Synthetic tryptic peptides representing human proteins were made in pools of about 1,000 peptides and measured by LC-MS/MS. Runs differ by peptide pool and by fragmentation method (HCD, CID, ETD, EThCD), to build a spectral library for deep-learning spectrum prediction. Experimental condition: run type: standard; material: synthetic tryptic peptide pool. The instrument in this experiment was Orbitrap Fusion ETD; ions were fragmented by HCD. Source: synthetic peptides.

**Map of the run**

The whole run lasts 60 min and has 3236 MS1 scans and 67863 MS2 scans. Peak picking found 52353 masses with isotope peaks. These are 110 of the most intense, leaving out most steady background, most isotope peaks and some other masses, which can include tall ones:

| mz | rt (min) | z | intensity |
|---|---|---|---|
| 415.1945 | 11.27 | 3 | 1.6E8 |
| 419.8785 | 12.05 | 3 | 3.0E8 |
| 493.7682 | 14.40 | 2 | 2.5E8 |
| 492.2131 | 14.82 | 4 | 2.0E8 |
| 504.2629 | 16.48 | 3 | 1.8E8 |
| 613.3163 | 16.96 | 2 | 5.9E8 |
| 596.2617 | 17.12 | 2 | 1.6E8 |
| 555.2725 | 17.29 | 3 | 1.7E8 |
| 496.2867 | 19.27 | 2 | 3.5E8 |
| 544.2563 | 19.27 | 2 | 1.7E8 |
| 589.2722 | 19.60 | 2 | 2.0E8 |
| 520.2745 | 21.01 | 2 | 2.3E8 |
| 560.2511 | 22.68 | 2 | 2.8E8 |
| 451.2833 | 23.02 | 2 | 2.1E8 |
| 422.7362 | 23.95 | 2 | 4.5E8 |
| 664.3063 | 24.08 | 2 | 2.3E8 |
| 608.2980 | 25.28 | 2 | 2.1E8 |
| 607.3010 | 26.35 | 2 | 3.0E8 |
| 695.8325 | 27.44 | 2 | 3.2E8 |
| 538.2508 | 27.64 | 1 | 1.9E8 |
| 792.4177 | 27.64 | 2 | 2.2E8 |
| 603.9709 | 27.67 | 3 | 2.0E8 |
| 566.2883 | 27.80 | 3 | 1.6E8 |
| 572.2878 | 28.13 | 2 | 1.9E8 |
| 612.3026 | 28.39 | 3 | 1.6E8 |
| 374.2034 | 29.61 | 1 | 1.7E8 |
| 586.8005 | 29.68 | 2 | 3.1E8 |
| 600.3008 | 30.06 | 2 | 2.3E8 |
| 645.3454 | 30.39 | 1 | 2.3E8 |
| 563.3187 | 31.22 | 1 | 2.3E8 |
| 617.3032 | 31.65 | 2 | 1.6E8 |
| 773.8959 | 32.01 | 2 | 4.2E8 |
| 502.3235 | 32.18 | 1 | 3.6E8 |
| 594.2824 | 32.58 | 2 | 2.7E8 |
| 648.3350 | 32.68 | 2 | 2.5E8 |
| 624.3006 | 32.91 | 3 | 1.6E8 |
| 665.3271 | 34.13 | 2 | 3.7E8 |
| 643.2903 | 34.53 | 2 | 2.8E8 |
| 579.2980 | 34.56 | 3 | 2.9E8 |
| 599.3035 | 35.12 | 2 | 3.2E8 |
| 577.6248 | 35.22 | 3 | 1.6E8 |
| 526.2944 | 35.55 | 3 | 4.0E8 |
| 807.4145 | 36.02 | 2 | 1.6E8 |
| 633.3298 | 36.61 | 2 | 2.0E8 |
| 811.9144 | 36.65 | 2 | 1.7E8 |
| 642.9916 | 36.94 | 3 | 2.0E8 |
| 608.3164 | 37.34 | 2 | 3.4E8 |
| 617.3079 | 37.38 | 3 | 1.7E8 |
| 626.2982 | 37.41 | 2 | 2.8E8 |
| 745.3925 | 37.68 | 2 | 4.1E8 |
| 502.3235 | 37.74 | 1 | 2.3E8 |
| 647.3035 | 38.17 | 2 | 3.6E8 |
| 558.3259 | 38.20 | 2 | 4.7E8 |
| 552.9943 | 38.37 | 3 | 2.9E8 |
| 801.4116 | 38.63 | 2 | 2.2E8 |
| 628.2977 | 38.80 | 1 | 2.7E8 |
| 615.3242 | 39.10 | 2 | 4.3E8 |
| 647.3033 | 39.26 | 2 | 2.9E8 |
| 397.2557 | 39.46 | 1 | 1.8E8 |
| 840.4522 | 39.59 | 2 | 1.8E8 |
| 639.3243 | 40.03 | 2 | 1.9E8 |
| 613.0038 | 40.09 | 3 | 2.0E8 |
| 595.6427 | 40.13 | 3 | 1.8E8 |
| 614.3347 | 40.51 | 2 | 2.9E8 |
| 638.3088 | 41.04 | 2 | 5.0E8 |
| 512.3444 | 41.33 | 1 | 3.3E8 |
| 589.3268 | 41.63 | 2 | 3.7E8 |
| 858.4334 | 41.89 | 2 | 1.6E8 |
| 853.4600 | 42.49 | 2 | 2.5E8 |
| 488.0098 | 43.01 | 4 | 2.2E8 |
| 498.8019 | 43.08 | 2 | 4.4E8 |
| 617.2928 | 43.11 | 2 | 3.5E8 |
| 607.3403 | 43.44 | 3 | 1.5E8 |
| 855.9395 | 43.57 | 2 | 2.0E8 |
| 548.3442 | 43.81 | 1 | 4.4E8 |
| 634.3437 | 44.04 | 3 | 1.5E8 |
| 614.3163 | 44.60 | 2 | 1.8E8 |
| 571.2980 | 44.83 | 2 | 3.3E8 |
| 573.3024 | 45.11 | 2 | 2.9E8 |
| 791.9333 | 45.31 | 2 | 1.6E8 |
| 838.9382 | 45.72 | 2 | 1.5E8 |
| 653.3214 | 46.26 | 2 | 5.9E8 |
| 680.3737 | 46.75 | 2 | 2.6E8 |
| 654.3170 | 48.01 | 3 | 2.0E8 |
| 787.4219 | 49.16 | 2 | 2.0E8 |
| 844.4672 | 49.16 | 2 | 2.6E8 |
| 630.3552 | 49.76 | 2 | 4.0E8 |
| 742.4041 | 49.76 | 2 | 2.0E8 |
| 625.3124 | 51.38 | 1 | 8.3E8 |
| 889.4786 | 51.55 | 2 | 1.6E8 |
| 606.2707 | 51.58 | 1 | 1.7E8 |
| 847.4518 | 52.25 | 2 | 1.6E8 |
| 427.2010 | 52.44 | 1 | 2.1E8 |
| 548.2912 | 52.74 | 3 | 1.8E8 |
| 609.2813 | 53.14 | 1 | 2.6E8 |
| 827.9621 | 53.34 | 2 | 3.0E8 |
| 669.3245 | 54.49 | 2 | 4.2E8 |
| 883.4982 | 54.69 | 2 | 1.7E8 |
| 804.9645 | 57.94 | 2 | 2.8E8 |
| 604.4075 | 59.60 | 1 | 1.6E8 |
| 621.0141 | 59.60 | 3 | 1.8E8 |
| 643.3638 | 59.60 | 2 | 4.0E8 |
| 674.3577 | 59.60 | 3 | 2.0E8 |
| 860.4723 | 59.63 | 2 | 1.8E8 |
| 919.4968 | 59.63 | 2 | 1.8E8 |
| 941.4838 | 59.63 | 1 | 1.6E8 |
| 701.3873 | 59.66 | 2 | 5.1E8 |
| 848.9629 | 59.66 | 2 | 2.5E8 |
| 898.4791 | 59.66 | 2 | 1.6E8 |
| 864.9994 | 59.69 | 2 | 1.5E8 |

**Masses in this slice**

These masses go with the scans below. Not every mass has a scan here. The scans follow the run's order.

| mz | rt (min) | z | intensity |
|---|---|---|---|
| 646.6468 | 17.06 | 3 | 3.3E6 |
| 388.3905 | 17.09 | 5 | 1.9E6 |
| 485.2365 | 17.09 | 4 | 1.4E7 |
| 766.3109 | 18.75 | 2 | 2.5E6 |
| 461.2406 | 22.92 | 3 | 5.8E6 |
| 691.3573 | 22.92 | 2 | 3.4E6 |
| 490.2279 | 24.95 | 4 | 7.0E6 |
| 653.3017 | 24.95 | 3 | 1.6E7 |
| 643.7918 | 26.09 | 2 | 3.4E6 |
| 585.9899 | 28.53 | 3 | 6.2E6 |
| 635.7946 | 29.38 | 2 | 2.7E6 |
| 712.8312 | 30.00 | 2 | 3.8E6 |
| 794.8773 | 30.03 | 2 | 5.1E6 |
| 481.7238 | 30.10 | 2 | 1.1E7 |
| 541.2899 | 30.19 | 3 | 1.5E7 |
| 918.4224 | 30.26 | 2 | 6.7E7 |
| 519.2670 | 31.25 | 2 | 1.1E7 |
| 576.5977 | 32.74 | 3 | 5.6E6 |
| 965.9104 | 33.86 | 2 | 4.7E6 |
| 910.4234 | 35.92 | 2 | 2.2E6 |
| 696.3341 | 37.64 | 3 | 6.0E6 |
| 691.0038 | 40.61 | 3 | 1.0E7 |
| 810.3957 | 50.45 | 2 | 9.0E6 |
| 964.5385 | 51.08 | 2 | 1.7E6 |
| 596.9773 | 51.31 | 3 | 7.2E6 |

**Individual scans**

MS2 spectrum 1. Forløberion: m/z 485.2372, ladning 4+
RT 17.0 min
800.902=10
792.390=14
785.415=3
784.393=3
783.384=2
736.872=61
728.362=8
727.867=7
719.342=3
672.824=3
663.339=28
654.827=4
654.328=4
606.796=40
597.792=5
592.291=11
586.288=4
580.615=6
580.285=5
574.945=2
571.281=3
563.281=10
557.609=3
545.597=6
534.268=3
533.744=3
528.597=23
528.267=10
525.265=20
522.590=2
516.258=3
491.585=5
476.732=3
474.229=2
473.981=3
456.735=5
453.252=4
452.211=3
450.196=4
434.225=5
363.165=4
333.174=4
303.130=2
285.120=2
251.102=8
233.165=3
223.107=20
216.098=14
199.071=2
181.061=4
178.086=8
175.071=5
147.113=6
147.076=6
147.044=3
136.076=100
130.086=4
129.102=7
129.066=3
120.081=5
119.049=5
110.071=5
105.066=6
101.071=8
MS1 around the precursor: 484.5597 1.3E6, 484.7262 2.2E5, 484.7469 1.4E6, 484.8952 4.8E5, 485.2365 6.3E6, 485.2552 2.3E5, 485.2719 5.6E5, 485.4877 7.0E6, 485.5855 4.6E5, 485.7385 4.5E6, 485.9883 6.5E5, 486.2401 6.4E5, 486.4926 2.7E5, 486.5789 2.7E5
Annotated peaks: imm Q 101.071, imm H 110.071, imm F 120.081, y1-H2O 129.102, y1-NH3 130.086, imm Y 136.076, internal SS-CO 147.076, y1 147.113, internal SS 175.071, internal SQ 216.098, a2 223.107, b2 251.102, internal SSQ-H2O 285.120, internal SSQ 303.130, y3 333.174, internal SQF 363.165, y4 434.225, internal SSQF 450.196, y8++ 456.735, y12+++ 491.585, y9-H2O++ 516.258, y9++ 525.265, y13+++ 534.268, y14+++ 563.281, y5 571.281, y15+++ 592.291, y10-H2O++ 597.792, y10++ 606.796, y11-H2O++ 654.328, y11-NH3++ 654.827, y11++ 663.339, y12-H2O++ 727.867, y12-NH3++ 728.362, y12++ 736.872, y13-NH3++ 792.390, y13++ 800.902
Sequences that fit:
1) YSSQFIYHQRGHTGEK 99%

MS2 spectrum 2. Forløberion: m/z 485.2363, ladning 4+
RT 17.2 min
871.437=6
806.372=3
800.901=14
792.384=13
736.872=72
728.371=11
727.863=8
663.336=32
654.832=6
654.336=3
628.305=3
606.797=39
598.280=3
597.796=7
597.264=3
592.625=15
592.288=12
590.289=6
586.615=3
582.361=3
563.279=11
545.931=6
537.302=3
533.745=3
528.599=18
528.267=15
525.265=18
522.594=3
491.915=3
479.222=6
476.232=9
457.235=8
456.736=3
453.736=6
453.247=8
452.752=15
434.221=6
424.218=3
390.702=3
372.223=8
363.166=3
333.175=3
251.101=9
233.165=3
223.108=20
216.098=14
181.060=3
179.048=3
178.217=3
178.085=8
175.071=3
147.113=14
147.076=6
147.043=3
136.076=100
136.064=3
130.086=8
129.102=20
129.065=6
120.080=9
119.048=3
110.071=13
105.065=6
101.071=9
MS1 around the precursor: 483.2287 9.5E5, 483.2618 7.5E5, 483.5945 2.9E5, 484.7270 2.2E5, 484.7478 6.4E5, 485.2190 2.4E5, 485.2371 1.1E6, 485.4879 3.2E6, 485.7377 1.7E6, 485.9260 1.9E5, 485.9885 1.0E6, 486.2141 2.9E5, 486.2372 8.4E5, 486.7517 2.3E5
Same precursor as scan 1 and at about the same time. Shared peaks include that scan's y8++, y9++, y10++, y11++, y12++, y13++, y14+++ and y15+++.
Annotated peaks: imm Q 101.071, imm H 110.071, imm F 120.080, y1-H2O 129.102, y1-NH3 130.086, imm Y 136.076, internal SS-CO 147.076, y1 147.113, internal SS 175.071, internal SQ 216.098, a2 223.108, b2 251.101, y3 333.175, internal SQF 363.166, internal FIY 424.218, y4 434.221, y8++ 456.736, y9++ 525.265, y14+++ 563.279, y15+++ 592.288, y15+++ isotope 592.625, y10-H2O++ 597.796, y10-NH3++ 598.280, y10++ 606.797, y6 628.305, y11-H2O++ 654.336, y11-NH3++ 654.832, y11++ 663.336, y12-H2O++ 727.863, y12-H2O++ isotope 728.371, y12++ 736.872, y13-NH3++ 792.384, y13++ 800.901
Sequences that fit:
1) YSSQFIYHQRGHTGEK 99%

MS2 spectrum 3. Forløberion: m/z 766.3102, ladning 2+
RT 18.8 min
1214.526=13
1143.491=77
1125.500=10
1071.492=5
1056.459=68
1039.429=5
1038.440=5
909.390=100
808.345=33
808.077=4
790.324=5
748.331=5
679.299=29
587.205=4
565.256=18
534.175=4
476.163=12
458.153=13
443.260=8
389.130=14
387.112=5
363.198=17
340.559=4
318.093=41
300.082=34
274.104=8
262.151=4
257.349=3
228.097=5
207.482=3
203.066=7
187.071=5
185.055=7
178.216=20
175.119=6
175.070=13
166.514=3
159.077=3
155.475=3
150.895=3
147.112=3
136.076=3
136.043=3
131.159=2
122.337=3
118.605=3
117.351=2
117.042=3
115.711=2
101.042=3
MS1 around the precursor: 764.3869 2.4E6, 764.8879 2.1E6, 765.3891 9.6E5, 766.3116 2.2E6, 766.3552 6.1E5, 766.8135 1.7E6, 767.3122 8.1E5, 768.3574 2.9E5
Annotated peaks: internal AS 159.077, a2 175.070, y1 175.119, b2-H2O 185.055, internal DA 187.071, b2 203.066, y2 262.151, internal SDA 274.104, b3-H2O 300.082, b3 318.093, y3 363.198, b4 389.130, b5-H2O 458.153, b5 476.163, y5 565.256, y6 679.299, y7 808.345, y8 909.390, y9-H2O 1038.440, y9-NH3 1039.429, y9 1056.459, y10 1143.491, y11 1214.526
Sequences that fit:
1) DSDASFTENSDTSR 99%

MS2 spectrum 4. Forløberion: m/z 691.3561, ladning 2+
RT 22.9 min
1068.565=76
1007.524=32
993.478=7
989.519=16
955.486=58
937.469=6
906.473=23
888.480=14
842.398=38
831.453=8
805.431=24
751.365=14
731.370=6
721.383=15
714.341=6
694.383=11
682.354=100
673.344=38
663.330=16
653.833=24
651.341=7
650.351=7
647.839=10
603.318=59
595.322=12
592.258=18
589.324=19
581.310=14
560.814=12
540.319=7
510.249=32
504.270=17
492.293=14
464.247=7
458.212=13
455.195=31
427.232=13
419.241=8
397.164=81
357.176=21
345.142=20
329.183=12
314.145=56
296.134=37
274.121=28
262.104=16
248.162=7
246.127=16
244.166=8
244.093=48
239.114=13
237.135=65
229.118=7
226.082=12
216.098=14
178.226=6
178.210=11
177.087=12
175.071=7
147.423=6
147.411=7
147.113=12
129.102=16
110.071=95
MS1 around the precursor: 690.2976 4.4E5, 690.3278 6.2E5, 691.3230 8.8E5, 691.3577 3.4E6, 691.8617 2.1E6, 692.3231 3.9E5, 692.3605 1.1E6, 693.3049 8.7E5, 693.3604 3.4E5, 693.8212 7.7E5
Annotated peaks: imm H 110.071, b2 175.071, y2 177.087, internal TH 239.114, b3-H2O 244.093, b3 262.104, y3-H2O 296.134, y3 314.145, b4-H2O 357.176, y4 427.232, internal HQII 492.293, y9++ 504.270, y5 540.319, y10++ 560.814, y11-H2O++ 595.322, b11++ 603.318, y12++ 647.839, y6-NH3 651.341, b12++ 653.833, parent-H2O++ 682.354, b7 714.341, y7 805.431, b8 842.398, y8-H2O 888.480, y8 906.473, b9-H2O 937.469, b9 955.486, y9-H2O 989.519, y9 1007.524, b10 1068.565
Sequences that fit:
1) SSSLTTHQIIHTG 99%

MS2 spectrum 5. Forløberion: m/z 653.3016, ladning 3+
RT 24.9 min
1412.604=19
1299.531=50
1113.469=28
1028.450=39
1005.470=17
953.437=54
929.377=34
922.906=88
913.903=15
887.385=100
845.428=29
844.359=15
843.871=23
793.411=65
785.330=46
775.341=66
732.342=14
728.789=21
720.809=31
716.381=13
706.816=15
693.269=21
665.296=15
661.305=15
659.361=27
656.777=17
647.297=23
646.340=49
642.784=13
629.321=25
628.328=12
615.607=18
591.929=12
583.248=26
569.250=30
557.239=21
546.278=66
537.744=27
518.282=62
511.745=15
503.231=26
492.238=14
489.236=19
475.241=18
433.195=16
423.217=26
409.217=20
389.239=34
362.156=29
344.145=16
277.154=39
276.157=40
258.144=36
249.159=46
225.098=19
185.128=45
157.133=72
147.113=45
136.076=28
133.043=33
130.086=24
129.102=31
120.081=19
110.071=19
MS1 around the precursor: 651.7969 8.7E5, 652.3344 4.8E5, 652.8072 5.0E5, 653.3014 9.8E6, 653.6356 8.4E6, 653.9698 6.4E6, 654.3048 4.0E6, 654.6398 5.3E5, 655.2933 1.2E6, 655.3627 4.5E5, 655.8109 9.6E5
Annotated peaks: imm H 110.071, imm F 120.081, y1-H2O 129.102, y1-NH3 130.086, imm C(cam) 133.043, y1 147.113, a2 157.133, b2 185.128, internal SH 225.098, y2-H2O 258.144, y2 276.157, internal SHH-H2O 344.145, internal SHH 362.156, y3 389.239, b4 409.217, b8++ 423.217, internal ASHH 433.195, internal SHHI 475.241, b9++ 503.231, y4 518.282, b5 546.278, y8++ 557.239, b10++ 583.248, y14+++ 591.929, y15+++ 615.607, y5-H2O 628.328, y5 646.340, parent-H2O+++ 647.297, b11++ 656.777, b6 659.361, y11++ 706.816, b7 716.381, b12++ 720.809, y12++ 775.341, b13++ 785.330, y6 793.411, y13++ 843.871, y13++ isotope 844.359, b8 845.428, y14++ 887.385, y15-H2O++ 913.903, y15++ 922.906, y7 953.437, y8 1113.469, y10 1299.531, y11 1412.604
Sequences that fit:
1) LASHHIGEC[+57.0215]C[+57.0215]FQEIEK 99%

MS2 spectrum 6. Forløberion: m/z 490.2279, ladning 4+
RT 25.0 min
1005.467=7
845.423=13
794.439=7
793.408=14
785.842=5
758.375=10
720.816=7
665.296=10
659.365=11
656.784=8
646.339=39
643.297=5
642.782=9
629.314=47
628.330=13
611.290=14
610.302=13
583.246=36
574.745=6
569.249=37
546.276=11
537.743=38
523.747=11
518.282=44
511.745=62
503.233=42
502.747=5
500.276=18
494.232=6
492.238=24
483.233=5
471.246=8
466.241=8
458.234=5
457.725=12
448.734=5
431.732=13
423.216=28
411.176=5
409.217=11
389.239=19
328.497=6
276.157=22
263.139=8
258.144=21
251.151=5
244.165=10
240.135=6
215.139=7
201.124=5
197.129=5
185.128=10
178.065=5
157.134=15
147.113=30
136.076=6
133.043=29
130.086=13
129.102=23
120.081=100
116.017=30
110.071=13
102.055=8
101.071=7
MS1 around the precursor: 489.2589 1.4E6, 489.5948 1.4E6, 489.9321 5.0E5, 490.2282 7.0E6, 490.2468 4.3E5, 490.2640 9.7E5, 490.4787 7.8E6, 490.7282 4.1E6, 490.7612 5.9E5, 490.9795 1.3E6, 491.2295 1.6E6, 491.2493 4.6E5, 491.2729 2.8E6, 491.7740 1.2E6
Same neutral mass as scan 5, in a different charge state and at about the same time. Shared peaks include scan 5's b11++, b12++, y1, y2, y3, y4, y5 and y6.
Annotated peaks: imm Q 101.071, imm E 102.055, imm H 110.071, imm F 120.081, y1-H2O 129.102, y1-NH3 130.086, imm C(cam) 133.043, y1 147.113, a2 157.134, b2 185.128, a3 244.165, internal HI 251.151, y2-H2O 258.144, y2 276.157, y3 389.239, b4 409.217, b8++ 423.216, b9-H2O++ 494.232, y4-H2O 500.276, b9++ 503.233, y4 518.282, b5 546.276, b10++ 583.246, y5-H2O 628.330, y5-NH3 629.314, y5 646.339, b11++ 656.784, b6 659.365, b12++ 720.816, y6 793.408, b8 845.423, b9 1005.467
Sequences that fit:
1) LASHHIGEC[+57.0215]C[+57.0215]FQEIEK 99%

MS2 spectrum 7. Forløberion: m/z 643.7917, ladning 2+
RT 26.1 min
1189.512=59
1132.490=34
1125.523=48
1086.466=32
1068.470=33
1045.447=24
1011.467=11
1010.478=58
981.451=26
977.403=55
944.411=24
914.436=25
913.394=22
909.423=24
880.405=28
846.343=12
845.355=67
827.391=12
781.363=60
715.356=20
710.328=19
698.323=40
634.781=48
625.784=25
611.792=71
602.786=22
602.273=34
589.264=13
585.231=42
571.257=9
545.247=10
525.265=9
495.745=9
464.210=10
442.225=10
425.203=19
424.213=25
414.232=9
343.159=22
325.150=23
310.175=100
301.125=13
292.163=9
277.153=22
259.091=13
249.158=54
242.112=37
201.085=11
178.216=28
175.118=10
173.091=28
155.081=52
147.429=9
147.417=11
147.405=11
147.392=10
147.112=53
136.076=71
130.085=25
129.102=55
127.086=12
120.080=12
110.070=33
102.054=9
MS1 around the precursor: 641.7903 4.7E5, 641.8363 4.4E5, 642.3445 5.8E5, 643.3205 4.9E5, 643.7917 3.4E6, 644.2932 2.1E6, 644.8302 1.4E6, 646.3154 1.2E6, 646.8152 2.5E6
Annotated peaks: a2 127.086, y1-H2O 129.102, y1-NH3 130.085, imm Y 136.076, y1 147.112, b2 155.081, b3 242.112, y2-H2O 292.163, y2 310.175, b4-H2O 325.150, b4 343.159, a5 414.232, b5-H2O 424.213, y3 425.203, b5 442.225, y7-NH3++ 464.210, b6-CH4SO 525.265, b6-H2O 571.257, y4 585.231, b6 589.264, parent-CH4SO++ 611.792, parent-H2O++ 634.781, y5 698.323, y6 845.355, b9-CH4SO 913.394, y7 944.411, b9 977.403, y8 1045.447, y10-CH4SO 1125.523, y9 1132.490, y10 1189.512
Sequences that fit:
1) PGSTVM[+15.9949]LC[+57.0215]DYK 99%

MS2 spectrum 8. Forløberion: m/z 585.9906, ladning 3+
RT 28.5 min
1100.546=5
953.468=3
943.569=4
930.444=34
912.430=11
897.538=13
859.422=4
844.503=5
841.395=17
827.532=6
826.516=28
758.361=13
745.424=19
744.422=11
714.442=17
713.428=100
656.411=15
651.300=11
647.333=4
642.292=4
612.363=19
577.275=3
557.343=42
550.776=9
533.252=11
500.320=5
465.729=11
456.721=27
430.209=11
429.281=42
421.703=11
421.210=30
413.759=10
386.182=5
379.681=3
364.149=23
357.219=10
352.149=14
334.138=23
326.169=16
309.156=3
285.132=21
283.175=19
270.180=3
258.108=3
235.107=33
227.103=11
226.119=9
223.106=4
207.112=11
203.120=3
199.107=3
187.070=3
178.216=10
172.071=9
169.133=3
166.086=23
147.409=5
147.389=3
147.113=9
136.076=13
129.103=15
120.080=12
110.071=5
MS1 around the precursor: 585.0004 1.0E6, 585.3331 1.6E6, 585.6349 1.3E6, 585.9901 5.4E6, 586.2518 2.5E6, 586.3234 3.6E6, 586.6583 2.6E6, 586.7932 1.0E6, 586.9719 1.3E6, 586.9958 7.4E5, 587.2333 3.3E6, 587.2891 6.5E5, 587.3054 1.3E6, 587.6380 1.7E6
Annotated peaks: imm H 110.071, imm F 120.080, y1-H2O 129.103, y1 147.113, internal PQ 226.119, internal IGV 270.180, internal PGK 283.175, b2 285.132, y8++ 357.219, b6++ 379.681, b3 386.182, y9++ 413.759, b7-H2O++ 421.210, b7-NH3++ 421.703, y4 429.281, b7++ 430.209, b8-H2O++ 456.721, b8++ 465.729, y5 500.320, b4 533.252, b10++ 550.776, y6 557.343, y13++ 612.363, y7 656.411, y8 713.428, y8 isotope 714.442, b6 758.361, y9 826.516, y9 isotope 827.532, b7-H2O 841.395, b7 859.422, y10 897.538, b8-H2O 912.430, b8 930.444, b10 1100.546
Sequences that fit:
1) FHTFPQTAIGVGAPGKK 99%

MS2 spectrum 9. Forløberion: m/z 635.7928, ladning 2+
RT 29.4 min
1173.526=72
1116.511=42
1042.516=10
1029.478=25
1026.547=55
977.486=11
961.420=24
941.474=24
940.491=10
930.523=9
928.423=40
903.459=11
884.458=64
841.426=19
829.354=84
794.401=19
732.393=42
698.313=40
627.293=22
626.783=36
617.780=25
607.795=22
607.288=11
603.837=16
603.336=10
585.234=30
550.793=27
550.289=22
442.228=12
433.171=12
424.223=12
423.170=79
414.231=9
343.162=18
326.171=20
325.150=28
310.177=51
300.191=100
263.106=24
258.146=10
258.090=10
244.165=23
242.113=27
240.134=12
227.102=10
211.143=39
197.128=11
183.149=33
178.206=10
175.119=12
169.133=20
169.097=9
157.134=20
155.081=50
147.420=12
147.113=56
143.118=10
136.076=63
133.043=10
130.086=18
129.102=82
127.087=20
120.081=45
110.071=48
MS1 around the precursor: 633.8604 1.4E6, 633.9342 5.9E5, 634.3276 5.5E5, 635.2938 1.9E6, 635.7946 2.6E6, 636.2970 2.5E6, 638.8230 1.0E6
Relative to scan 7, this peptide measures about 16.00 Da lighter. The peaks in common include that scan's b2, b3, b4, b5, y1, y2, y4 and y5. Shifted by that mass: that scan's b9 to 961.420, y6 to 829.354, y7 to 928.423, y9 to 1116.511, y10 to 1173.526.
Annotated peaks: a2 127.087, y1-H2O 129.102, y1-NH3 130.086, imm C(cam) 133.043, imm Y 136.076, y1 147.113, b2 155.081, b3 242.113, y2 310.177, b4-H2O 325.150, b4 343.162, a5 414.231, b5-H2O 424.223, b5 442.228, y4 585.234, parent-H2O++ 626.783, parent-H2O++ isotope 627.293, y5 698.313, y6 829.354, y7 928.423, b9 961.420, y8 1029.478, y9 1116.511, y10 1173.526
Sequences that fit:
1) PGSTVMLC[+57.0215]DYK 99%

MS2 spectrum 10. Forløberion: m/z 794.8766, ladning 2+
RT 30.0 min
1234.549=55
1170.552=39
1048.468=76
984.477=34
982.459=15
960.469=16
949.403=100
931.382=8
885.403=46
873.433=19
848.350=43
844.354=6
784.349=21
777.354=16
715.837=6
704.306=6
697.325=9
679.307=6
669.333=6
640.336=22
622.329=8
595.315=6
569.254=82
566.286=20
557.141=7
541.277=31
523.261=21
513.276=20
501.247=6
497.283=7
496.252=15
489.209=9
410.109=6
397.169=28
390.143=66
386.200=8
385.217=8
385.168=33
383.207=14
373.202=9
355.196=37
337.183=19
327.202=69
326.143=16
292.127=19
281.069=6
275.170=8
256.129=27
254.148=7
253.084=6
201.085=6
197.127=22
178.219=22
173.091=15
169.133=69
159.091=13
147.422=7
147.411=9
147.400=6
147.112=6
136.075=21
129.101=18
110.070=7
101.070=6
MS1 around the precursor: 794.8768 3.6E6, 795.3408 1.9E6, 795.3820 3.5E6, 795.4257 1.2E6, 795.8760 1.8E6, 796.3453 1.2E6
Annotated peaks: imm Q 101.070, imm H 110.070, imm W 159.091, internal PV-CO 169.133, internal PV 197.127, y2 253.084, internal GPV 254.148, b3 256.129, y3-CH4SO 326.143, a4 327.202, b4-H2O 337.183, b4 355.196, internal PVW 383.207, internal VWV 385.217, y3 390.143, y4 489.209, a5 513.276, b5-H2O 523.261, b5 541.277, b6-H2O 622.329, b6 640.336, y6 704.306, y13++ 715.837, y8-CH4SO 784.349, y8 848.350, y9-CH4SO 885.403, y9-H2O 931.382, y9 949.403, y10-CH4SO 984.477, y10 1048.468, y11-CH4SO 1170.552, y11 1234.549
Sequences that fit:
1) TGPVWVTGSSQVHM[+15.9949]S 99%

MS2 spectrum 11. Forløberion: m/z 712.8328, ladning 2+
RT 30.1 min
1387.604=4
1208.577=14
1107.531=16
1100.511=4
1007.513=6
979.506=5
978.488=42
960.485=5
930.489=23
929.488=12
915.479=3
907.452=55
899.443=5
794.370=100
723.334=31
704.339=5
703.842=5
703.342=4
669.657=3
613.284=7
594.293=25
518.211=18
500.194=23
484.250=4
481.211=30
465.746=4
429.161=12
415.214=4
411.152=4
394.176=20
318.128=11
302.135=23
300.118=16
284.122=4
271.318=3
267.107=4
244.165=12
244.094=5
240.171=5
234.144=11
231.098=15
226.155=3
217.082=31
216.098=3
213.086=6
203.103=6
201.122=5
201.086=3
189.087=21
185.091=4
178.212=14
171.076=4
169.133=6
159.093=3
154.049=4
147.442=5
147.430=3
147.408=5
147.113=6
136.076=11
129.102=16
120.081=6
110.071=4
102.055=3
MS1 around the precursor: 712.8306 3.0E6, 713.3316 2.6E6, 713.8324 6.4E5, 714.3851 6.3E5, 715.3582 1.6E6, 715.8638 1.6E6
Annotated peaks: imm E 102.055, y1-H2O 129.102, y1 147.113, a2 189.087, internal EA 201.086, internal LS 201.122, internal ET-CO 203.103, internal ET-H2O 213.086, b2 217.082, internal ET 231.098, y2 234.144, internal TEA-H2O 284.122, b3-H2O 300.118, internal TEA 302.135, b3 318.128, y3 394.176, internal TEAI 415.214, b4-H2O 429.161, y4 481.211, b5-H2O 500.194, b5 518.211, y5 594.293, b6-H2O 613.284, y6 723.334, y7 794.370, y8 907.452, y9-H2O 960.485, y9 978.488, y9 isotope 979.506, y10 1107.531, y11 1208.577
Sequences that fit:
1) SETEAIAELSC[+57.0215]SK 99%

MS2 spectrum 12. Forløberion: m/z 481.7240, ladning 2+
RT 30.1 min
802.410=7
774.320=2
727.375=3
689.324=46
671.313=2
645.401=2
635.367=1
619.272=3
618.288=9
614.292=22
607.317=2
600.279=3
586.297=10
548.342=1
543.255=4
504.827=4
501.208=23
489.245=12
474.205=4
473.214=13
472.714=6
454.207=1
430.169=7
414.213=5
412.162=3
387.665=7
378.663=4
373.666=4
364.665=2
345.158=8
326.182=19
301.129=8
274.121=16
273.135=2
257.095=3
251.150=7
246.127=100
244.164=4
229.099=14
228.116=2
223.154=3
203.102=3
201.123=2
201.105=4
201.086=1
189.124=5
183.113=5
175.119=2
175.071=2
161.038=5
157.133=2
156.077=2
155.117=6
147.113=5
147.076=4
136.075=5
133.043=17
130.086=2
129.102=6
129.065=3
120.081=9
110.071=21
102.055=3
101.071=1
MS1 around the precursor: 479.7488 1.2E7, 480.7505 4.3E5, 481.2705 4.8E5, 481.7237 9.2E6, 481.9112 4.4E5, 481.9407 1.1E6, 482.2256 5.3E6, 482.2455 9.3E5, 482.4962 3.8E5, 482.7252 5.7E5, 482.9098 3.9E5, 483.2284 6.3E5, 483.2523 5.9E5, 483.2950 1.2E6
Annotated peaks: imm E 102.055, imm H 110.071, a1 133.043, imm Y 136.075, y2 189.124, internal AE 201.086, internal HL-CO 223.154, a2 246.127, internal HL 251.150, internal YH-CO 273.135, b2 274.121, internal YH 301.129, y3 326.182, b3 345.158, b6-H2O++ 378.663, b6++ 387.665, internal EYH-H2O 412.162, internal YHL 414.213, internal EYH 430.169, parent-H2O++ 472.714, parent-NH3++ 473.214, b4 474.205, y4 489.245, internal AEYH 501.208, internal EYHL 543.255, y5-H2O 600.279, y5 618.288, y6-H2O 671.313, y6 689.324, b6 774.320, y7 802.410
Sequences that fit:
1) C[+57.0215]LAEYHLG 99%

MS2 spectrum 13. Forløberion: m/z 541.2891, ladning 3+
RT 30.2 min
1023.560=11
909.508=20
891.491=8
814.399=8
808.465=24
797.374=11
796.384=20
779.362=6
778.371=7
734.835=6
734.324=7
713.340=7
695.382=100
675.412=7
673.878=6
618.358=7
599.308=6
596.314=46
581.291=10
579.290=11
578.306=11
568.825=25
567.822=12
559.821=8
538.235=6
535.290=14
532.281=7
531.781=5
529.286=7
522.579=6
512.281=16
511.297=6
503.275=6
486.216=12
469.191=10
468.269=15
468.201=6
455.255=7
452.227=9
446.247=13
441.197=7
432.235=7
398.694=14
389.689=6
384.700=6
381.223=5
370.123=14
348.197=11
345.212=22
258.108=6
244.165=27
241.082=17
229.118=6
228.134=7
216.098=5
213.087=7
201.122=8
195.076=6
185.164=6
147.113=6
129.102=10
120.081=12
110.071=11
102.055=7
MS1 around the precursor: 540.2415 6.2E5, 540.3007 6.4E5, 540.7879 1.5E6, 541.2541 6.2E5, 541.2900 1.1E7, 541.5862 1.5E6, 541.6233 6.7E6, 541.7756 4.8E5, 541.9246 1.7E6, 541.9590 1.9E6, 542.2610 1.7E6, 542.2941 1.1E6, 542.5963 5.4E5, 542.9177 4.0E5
Annotated peaks: imm E 102.055, imm H 110.071, y1-H2O 129.102, y1 147.113, internal EV-CO 201.122, internal NT 216.098, internal IN 228.134, internal EV 229.118, b2-NH3 241.082, y2 244.165, b2 258.108, y6++ 348.197, b3-NH3 370.123, y3 381.223, internal VQSH 452.227, y8++ 455.255, b4-H2O 468.201, b4-NH3 469.191, b4 486.216, y9-H2O++ 503.275, y9++ 512.281, parent-H2O+++ 535.290, y10-H2O++ 559.821, y10++ 568.825, y5-H2O 578.306, y5-NH3 579.290, b5-H2O 581.291, y5 596.314, b5 599.308, y11++ 618.358, y12-H2O++ 673.878, y6 695.382, b6 713.340, b7-H2O 796.384, b7-NH3 797.374, y7 808.465, b7 814.399, y8-H2O 891.491, y8 909.508, y9 1023.560
Sequences that fit:
1) QEEVINTLVQSHPK 99%

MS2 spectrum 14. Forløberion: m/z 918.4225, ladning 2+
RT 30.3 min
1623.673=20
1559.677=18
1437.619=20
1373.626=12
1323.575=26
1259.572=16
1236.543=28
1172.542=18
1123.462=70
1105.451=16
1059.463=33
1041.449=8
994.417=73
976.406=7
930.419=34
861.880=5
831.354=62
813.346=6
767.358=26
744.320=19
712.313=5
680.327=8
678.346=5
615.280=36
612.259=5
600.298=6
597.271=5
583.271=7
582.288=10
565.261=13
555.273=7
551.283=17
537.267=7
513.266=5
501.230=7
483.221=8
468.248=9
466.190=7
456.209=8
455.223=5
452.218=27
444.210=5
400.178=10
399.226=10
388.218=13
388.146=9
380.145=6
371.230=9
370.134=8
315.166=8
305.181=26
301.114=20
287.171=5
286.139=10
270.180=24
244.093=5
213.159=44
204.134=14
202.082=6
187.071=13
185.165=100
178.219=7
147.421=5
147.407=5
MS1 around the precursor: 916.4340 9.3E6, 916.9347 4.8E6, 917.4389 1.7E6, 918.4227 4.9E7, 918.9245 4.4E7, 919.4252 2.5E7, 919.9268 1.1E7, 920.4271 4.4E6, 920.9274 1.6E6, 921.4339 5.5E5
Annotated peaks: a2 185.165, internal GE 187.071, internal NS 202.082, y2 204.134, b2 213.159, internal EN 244.093, b3 270.180, internal VGE 286.139, y3-H2O 287.171, internal GEN 301.114, y3 305.181, internal NSL 315.166, a4 371.230, internal EYS 380.145, internal GENS 388.146, y4-CH4SO 388.218, b4 399.226, internal VGEN 400.178, internal ENSL 444.210, y4 452.218, b5 513.266, y5-CH4SO 551.283, b6-H2O 582.288, b6-NH3 583.271, y5-H2O 597.271, b6 600.298, y5 615.280, y6-CH4SO 680.327, y6 744.320, y7-CH4SO 767.358, y7-H2O 813.346, y7 831.354, y15++ 861.880, y8-CH4SO 930.419, y8-H2O 976.406, y8 994.417, y9-CH4SO 1059.463, y9-H2O 1105.451, y9 1123.462, y10-CH4SO 1172.542, y10 1236.543, y11-CH4SO 1259.572, y11 1323.575, y12-CH4SO 1373.626, y12 1437.619, y14-CH4SO 1559.677, y14 1623.673
Sequences that fit:
1) IVGENSLEYSEYM[+15.9949]TGK 99%

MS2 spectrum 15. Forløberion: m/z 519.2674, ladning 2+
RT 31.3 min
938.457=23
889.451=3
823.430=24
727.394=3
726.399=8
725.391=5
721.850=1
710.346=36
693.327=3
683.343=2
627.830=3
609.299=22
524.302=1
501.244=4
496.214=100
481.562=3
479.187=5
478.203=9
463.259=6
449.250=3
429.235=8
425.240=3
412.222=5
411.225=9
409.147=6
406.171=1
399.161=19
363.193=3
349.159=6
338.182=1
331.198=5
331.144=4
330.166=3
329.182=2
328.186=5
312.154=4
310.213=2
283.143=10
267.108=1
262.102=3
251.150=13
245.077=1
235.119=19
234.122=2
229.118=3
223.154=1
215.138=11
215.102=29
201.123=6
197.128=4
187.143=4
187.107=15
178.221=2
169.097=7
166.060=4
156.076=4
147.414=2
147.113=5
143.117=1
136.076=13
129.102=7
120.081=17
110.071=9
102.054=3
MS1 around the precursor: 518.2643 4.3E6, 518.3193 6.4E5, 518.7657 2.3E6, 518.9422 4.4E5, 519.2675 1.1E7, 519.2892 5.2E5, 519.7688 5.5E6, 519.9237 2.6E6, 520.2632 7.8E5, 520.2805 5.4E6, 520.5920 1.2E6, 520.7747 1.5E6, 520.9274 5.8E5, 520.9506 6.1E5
Annotated peaks: imm E 102.054, imm H 110.071, a2 187.107, internal IT-CO 187.143, internal IT-H2O 197.128, internal DI-CO 201.123, b2 215.102, internal IT 215.138, internal DI 229.118, internal PH 235.119, y2-NH3 245.077, y2 262.102, internal DIT-H2O 312.154, b3 328.186, internal DIT 330.166, internal PHN 349.159, y3 399.161, b4-H2O 411.225, y7++ 412.222, b4 429.235, internal TLPH 449.250, y4-H2O 478.203, y4-NH3 479.187, y4 496.214, b5-H2O 524.302, y5 609.299, y6 710.346, y7 823.430, y8 938.457
Sequences that fit:
1) VDITLPHNE 99%

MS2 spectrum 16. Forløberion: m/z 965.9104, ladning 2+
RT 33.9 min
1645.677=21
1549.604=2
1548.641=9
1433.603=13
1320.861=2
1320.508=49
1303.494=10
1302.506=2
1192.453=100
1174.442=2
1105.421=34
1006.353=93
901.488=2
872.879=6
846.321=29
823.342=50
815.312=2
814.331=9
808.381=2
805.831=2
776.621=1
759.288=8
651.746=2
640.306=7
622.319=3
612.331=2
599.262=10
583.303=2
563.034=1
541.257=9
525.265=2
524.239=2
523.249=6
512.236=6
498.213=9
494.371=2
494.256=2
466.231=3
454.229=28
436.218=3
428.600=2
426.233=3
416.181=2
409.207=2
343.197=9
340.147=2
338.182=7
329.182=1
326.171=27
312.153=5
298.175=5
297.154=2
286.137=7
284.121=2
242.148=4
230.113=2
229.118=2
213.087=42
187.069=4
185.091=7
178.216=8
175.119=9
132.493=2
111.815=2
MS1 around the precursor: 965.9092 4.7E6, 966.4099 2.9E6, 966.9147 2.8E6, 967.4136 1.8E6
Annotated peaks: y1 175.119, internal PD-CO 185.091, b2 187.069, internal PD 213.087, internal DL 229.118, internal LQ 242.148, b3 286.137, internal DVP 312.153, internal PDL 326.171, internal LQS 329.182, y2 338.182, internal PDLQ 454.229, b5 498.213, internal PDLQS 541.257, y4 599.262, y10-H2O++ 651.746, y5 759.288, b8-H2O 808.381, y13-H2O++ 814.331, y13++ 823.342, y6 846.321, y14++ 872.879, y7 1006.353, y8 1105.421, y9-H2O 1174.442, y9 1192.453, y10-H2O 1302.506, y10-NH3 1303.494, y10 1320.508, b13 1433.603, y12 1548.641, y13 1645.677
Sequences that fit:
1) ADVPDLQSVC[+57.0215]SC[+57.0215]TC[+57.0215]YR 99%

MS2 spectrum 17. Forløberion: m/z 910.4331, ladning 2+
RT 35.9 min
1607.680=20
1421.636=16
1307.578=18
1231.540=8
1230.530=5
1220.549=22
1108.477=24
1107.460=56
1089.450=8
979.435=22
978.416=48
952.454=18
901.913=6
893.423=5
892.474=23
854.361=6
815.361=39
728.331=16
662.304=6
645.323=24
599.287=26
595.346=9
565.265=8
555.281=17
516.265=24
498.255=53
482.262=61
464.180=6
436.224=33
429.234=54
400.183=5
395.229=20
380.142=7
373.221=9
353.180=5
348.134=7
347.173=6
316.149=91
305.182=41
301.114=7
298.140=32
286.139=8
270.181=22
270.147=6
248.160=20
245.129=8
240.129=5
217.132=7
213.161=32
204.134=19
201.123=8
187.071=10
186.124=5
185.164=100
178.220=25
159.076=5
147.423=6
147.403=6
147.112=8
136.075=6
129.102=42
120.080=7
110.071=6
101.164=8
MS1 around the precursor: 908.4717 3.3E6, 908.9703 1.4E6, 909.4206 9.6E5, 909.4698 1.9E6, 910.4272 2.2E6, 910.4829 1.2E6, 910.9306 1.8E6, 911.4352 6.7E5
Compared with scan 14, the neutral mass is about 15.98 Da lighter. Shared peaks include scan 14's b2, b3, y2 and y3. Moved by the same mass: that scan's y5 to 599.287, y6 to 728.331, y7 to 815.361, y9 to 1107.460, y10 to 1220.549.
Annotated peaks: y1-H2O 129.102, imm Y 136.075, y1 147.112, internal TG 159.076, a2 185.164, y2-H2O 186.124, internal GE 187.071, internal SL 201.123, y2 204.134, b2 213.161, b3 270.181, internal VGE 286.139, internal GEN 301.114, y3 305.182, internal EYS 380.142, internal VGEN 400.183, y4 436.224, y5 599.287, y6 728.331, y7 815.361, parent-NH3++ 901.913, y8 978.416, y8 isotope 979.435, y9-H2O 1089.450, y9 1107.460, y9 isotope 1108.477, y10 1220.549, y11 1307.578, y12 1421.636, y14 1607.680
Sequences that fit:
1) IVGENSLEYSEYMTGK 90%

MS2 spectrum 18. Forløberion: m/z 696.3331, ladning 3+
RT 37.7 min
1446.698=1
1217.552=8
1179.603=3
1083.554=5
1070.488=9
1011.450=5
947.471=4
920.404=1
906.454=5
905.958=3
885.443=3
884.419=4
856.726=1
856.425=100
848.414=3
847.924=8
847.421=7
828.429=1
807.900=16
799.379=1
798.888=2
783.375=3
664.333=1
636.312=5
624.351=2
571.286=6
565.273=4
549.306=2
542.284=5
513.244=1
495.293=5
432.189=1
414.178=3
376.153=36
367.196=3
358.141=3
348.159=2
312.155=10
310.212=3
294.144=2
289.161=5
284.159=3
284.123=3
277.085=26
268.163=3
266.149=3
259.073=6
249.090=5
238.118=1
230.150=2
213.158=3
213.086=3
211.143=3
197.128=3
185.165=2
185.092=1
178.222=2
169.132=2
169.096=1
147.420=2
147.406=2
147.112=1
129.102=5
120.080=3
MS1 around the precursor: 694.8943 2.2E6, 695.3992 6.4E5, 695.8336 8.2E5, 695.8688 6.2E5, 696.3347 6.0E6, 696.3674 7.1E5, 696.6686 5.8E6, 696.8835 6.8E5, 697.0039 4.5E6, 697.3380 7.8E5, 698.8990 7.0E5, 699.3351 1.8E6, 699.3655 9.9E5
Annotated peaks: imm F 120.080, internal PA 169.096, internal VP-CO 169.132, internal VP 197.128, b2-CH4SO 213.086, internal TK 230.150, a2 249.090, b2-H2O 259.073, internal PPA 266.149, b2 277.085, y2 289.161, b3-CH4SO 312.155, a3 348.159, b3-H2O 358.141, internal PPAT 367.196, b3 376.153, internal PPATK 495.293, y4 565.273, y15+++ 571.286, y5 636.312, y6 783.375, y14-H2O++ 798.888, y14-NH3++ 799.379, y14++ 807.900, y15-H2O++ 847.421, y15-H2O++ isotope 847.924, y15-H2O++ 2nd isotope 848.414, y15++ 856.425, y7 884.419, y16++ 905.958, y16++ isotope 906.454, y9 1070.488, y10 1217.552, y12 1446.698
Sequences that fit:
1) M[+15.9949]EVPPATKFGETFAFENR 99%

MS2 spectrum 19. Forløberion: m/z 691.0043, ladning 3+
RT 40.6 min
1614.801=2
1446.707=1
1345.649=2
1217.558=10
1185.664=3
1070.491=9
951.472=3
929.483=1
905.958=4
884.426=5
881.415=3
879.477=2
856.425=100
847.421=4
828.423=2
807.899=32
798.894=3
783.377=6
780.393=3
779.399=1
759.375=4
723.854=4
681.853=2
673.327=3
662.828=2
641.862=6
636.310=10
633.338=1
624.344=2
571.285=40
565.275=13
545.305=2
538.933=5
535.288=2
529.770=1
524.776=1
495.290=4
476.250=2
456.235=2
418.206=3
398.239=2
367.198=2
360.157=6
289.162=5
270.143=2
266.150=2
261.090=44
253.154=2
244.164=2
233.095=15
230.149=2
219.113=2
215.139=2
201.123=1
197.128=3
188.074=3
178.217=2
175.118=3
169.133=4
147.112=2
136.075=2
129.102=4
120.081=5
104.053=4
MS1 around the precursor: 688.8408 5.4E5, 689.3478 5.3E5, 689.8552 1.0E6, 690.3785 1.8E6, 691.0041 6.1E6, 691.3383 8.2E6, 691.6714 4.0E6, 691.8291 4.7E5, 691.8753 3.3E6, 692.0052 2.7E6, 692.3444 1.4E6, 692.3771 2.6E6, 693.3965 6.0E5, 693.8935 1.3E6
Relative to scan 18, the neutral mass is about 15.99 Da lighter. Shared peaks include scan 18's y7, y9, y10, y12, y14++, y15++, y15+++ and y16++. Shifted by that mass: scan 18's b3 to 360.157.
Annotated peaks: imm M 104.053, imm F 120.081, internal VP-CO 169.133, y1 175.118, internal VP 197.128, internal FA 219.113, internal TK 230.149, a2 233.095, b2 261.090, internal PPA 266.150, internal PAT 270.143, y2 289.162, b3 360.157, internal PPAT 367.198, internal PATK 398.239, y3 418.206, internal PPATK 495.290, b10++ 529.770, internal PATKF 545.305, y4 565.275, y15+++ 571.285, y5 636.310, y11++ 673.327, y12++ 723.854, y13++ 759.375, y6 783.377, y14-H2O++ 798.894, y14++ 807.899, y15-H2O++ 847.421, y15++ 856.425, y7 884.426, y16++ 905.958, y9 1070.491, y10 1217.558, y11 1345.649, y12 1446.707, y14 1614.801
Sequences that fit:
1) MEVPPATKFGETFAFENR 99%

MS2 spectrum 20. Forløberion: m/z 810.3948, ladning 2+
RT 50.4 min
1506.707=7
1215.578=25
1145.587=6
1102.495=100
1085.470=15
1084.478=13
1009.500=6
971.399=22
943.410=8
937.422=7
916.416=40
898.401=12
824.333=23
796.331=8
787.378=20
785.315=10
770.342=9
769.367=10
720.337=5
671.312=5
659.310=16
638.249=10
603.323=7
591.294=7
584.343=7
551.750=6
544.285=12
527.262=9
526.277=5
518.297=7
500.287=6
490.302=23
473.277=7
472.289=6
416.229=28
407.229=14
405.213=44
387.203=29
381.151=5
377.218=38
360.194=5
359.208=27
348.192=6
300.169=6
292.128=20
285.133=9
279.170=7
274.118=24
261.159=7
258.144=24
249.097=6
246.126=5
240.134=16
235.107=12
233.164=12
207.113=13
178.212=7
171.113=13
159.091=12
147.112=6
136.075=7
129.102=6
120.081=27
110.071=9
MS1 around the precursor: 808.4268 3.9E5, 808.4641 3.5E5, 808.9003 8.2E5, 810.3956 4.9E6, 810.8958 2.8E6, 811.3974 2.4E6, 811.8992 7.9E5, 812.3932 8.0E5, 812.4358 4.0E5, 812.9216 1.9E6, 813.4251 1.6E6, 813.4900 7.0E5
Annotated peaks: imm H 110.071, imm F 120.081, imm W 159.091, b2 171.113, internal SF-CO 207.113, internal SF 235.107, b3-H2O 240.134, b3 258.144, y2-H2O 261.159, internal GSF-H2O 274.118, y2 279.170, internal HF 285.133, internal GSF 292.128, internal IW 300.169, internal SFI 348.192, a4 377.218, internal DQH 381.151, b4-H2O 387.203, b4 405.213, y3 416.229, a5 490.302, b5-H2O 500.287, b5 518.297, y4-H2O 526.277, y4-NH3 527.262, y4 544.285, y8++ 551.750, y5 659.310, b11++ 671.312, y6-H2O 769.367, y6-NH3 770.342, y6 787.378, y7-H2O 898.401, y7 916.416, y8-H2O 1084.478, y8-NH3 1085.470, y8 1102.495, y9 1215.578, y12 1506.707
Sequences that fit:
1) IGSFIWEQDQHFL 99%

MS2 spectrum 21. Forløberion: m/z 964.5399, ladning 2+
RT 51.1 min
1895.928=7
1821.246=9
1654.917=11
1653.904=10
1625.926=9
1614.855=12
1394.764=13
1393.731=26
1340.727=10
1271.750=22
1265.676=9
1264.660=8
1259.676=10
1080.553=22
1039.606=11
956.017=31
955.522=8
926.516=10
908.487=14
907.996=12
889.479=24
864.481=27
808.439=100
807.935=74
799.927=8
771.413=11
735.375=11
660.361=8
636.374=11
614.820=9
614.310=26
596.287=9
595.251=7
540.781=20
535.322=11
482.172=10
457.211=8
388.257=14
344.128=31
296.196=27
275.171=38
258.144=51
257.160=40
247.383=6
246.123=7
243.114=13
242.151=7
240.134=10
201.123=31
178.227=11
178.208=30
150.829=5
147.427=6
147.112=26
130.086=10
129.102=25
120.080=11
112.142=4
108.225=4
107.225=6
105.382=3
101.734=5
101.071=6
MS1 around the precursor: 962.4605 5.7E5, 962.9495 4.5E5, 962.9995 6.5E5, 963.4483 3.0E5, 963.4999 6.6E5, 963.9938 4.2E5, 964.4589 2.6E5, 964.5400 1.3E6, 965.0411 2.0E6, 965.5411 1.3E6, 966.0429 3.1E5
Annotated peaks: imm Q 101.071, imm F 120.080, y1-H2O 129.102, y1-NH3 130.086, y1 147.112, b2 201.123, internal LQ 242.151, y2-H2O 257.160, y2-NH3 258.144, y2 275.171, b3-H2O 296.196, internal PMD 344.128, y3 388.257, internal LPMD 457.211, y4 535.322, y10++ 636.374, y13++ 807.935, y13++ isotope 808.439, y14++ 864.481, y7 889.479, y15++ 907.996, b8-H2O 908.487, b8 926.516, parent-H2O++ 955.522, parent-NH3++ 956.017, b9 1039.606, y10 1271.750, b12 1393.731, y13 1614.855, a14 1625.926, b14 1653.904, b14 isotope 1654.917
Sequences that fit:
1) LSLPMDIRLPQEFLQK 99%

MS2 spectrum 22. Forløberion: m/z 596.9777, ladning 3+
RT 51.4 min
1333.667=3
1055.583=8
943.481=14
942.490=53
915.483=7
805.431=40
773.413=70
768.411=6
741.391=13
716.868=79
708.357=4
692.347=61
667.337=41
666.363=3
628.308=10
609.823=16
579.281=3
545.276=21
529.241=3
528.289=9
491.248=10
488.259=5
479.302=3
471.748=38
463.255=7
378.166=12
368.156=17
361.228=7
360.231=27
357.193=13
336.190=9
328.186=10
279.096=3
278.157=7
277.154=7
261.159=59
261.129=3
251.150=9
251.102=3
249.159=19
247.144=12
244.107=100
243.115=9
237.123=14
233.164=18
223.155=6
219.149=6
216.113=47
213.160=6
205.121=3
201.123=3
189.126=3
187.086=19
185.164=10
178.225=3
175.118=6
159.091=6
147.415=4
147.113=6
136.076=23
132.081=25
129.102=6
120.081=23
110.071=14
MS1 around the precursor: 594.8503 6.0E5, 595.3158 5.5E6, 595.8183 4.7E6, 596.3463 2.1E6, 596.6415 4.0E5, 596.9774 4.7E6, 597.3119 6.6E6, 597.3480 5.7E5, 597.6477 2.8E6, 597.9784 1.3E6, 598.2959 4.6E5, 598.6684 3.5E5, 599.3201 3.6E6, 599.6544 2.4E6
Annotated peaks: imm H 110.071, imm F 120.081, imm Y 136.076, imm W 159.091, y1 175.118, internal IV-CO 185.164, internal IV 213.160, a2 216.113, internal IH-CO 223.155, internal IF-CO 233.164, b2 244.107, internal YI-CO 249.159, internal DY-CO 251.102, internal IH 251.150, internal IF 261.159, internal YI 277.154, internal DY 279.096, internal IVD 328.186, b3 357.193, internal VDY 378.166, y8++ 471.748, y4 488.259, internal IVDY 491.248, y9++ 528.289, internal DYIH 529.241, y5 545.276, y10++ 609.823, y11++ 667.337, y6 692.347, y12-NH3++ 708.357, y12++ 716.868, y13++ 773.413, y7 805.431, y8 942.490, y8 isotope 943.481, y9 1055.583, y11 1333.667
Sequences that fit:
1) GWIVDYIHIFGQGQR 99%

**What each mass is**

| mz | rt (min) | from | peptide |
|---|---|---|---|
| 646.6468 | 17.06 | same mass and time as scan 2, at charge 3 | YSSQFIYHQRGHTGEK |
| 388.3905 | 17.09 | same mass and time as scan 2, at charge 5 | YSSQFIYHQRGHTGEK |
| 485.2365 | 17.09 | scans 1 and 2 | YSSQFIYHQRGHTGEK |
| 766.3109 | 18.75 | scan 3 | DSDASFTENSDTSR |
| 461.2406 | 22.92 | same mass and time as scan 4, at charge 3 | SSSLTTHQIIHTG |
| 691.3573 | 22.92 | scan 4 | SSSLTTHQIIHTG |
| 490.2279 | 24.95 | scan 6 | LASHHIGEC[+57.0215]C[+57.0215]FQEIEK |
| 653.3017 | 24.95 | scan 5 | LASHHIGEC[+57.0215]C[+57.0215]FQEIEK |
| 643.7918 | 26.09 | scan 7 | PGSTVM[+15.9949]LC[+57.0215]DYK |
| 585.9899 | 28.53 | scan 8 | FHTFPQTAIGVGAPGKK |
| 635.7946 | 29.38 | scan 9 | PGSTVMLC[+57.0215]DYK |
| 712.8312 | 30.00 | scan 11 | SETEAIAELSC[+57.0215]SK |
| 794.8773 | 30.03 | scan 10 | TGPVWVTGSSQVHM[+15.9949]S |
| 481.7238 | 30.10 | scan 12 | C[+57.0215]LAEYHLG |
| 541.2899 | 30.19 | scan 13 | QEEVINTLVQSHPK |
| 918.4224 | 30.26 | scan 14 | IVGENSLEYSEYM[+15.9949]TGK |
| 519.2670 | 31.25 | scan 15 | VDITLPHNE |
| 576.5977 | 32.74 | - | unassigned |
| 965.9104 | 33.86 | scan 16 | ADVPDLQSVC[+57.0215]SC[+57.0215]TC[+57.0215]YR |
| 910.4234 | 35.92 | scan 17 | IVGENSLEYSEYMTGK |
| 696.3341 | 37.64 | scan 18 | M[+15.9949]EVPPATKFGETFAFENR |
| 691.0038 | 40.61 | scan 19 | MEVPPATKFGETFAFENR |
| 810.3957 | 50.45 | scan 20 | IGSFIWEQDQHFL |
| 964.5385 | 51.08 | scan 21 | LSLPMDIRLPQEFLQK |
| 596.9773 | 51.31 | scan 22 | GWIVDYIHIFGQGQR |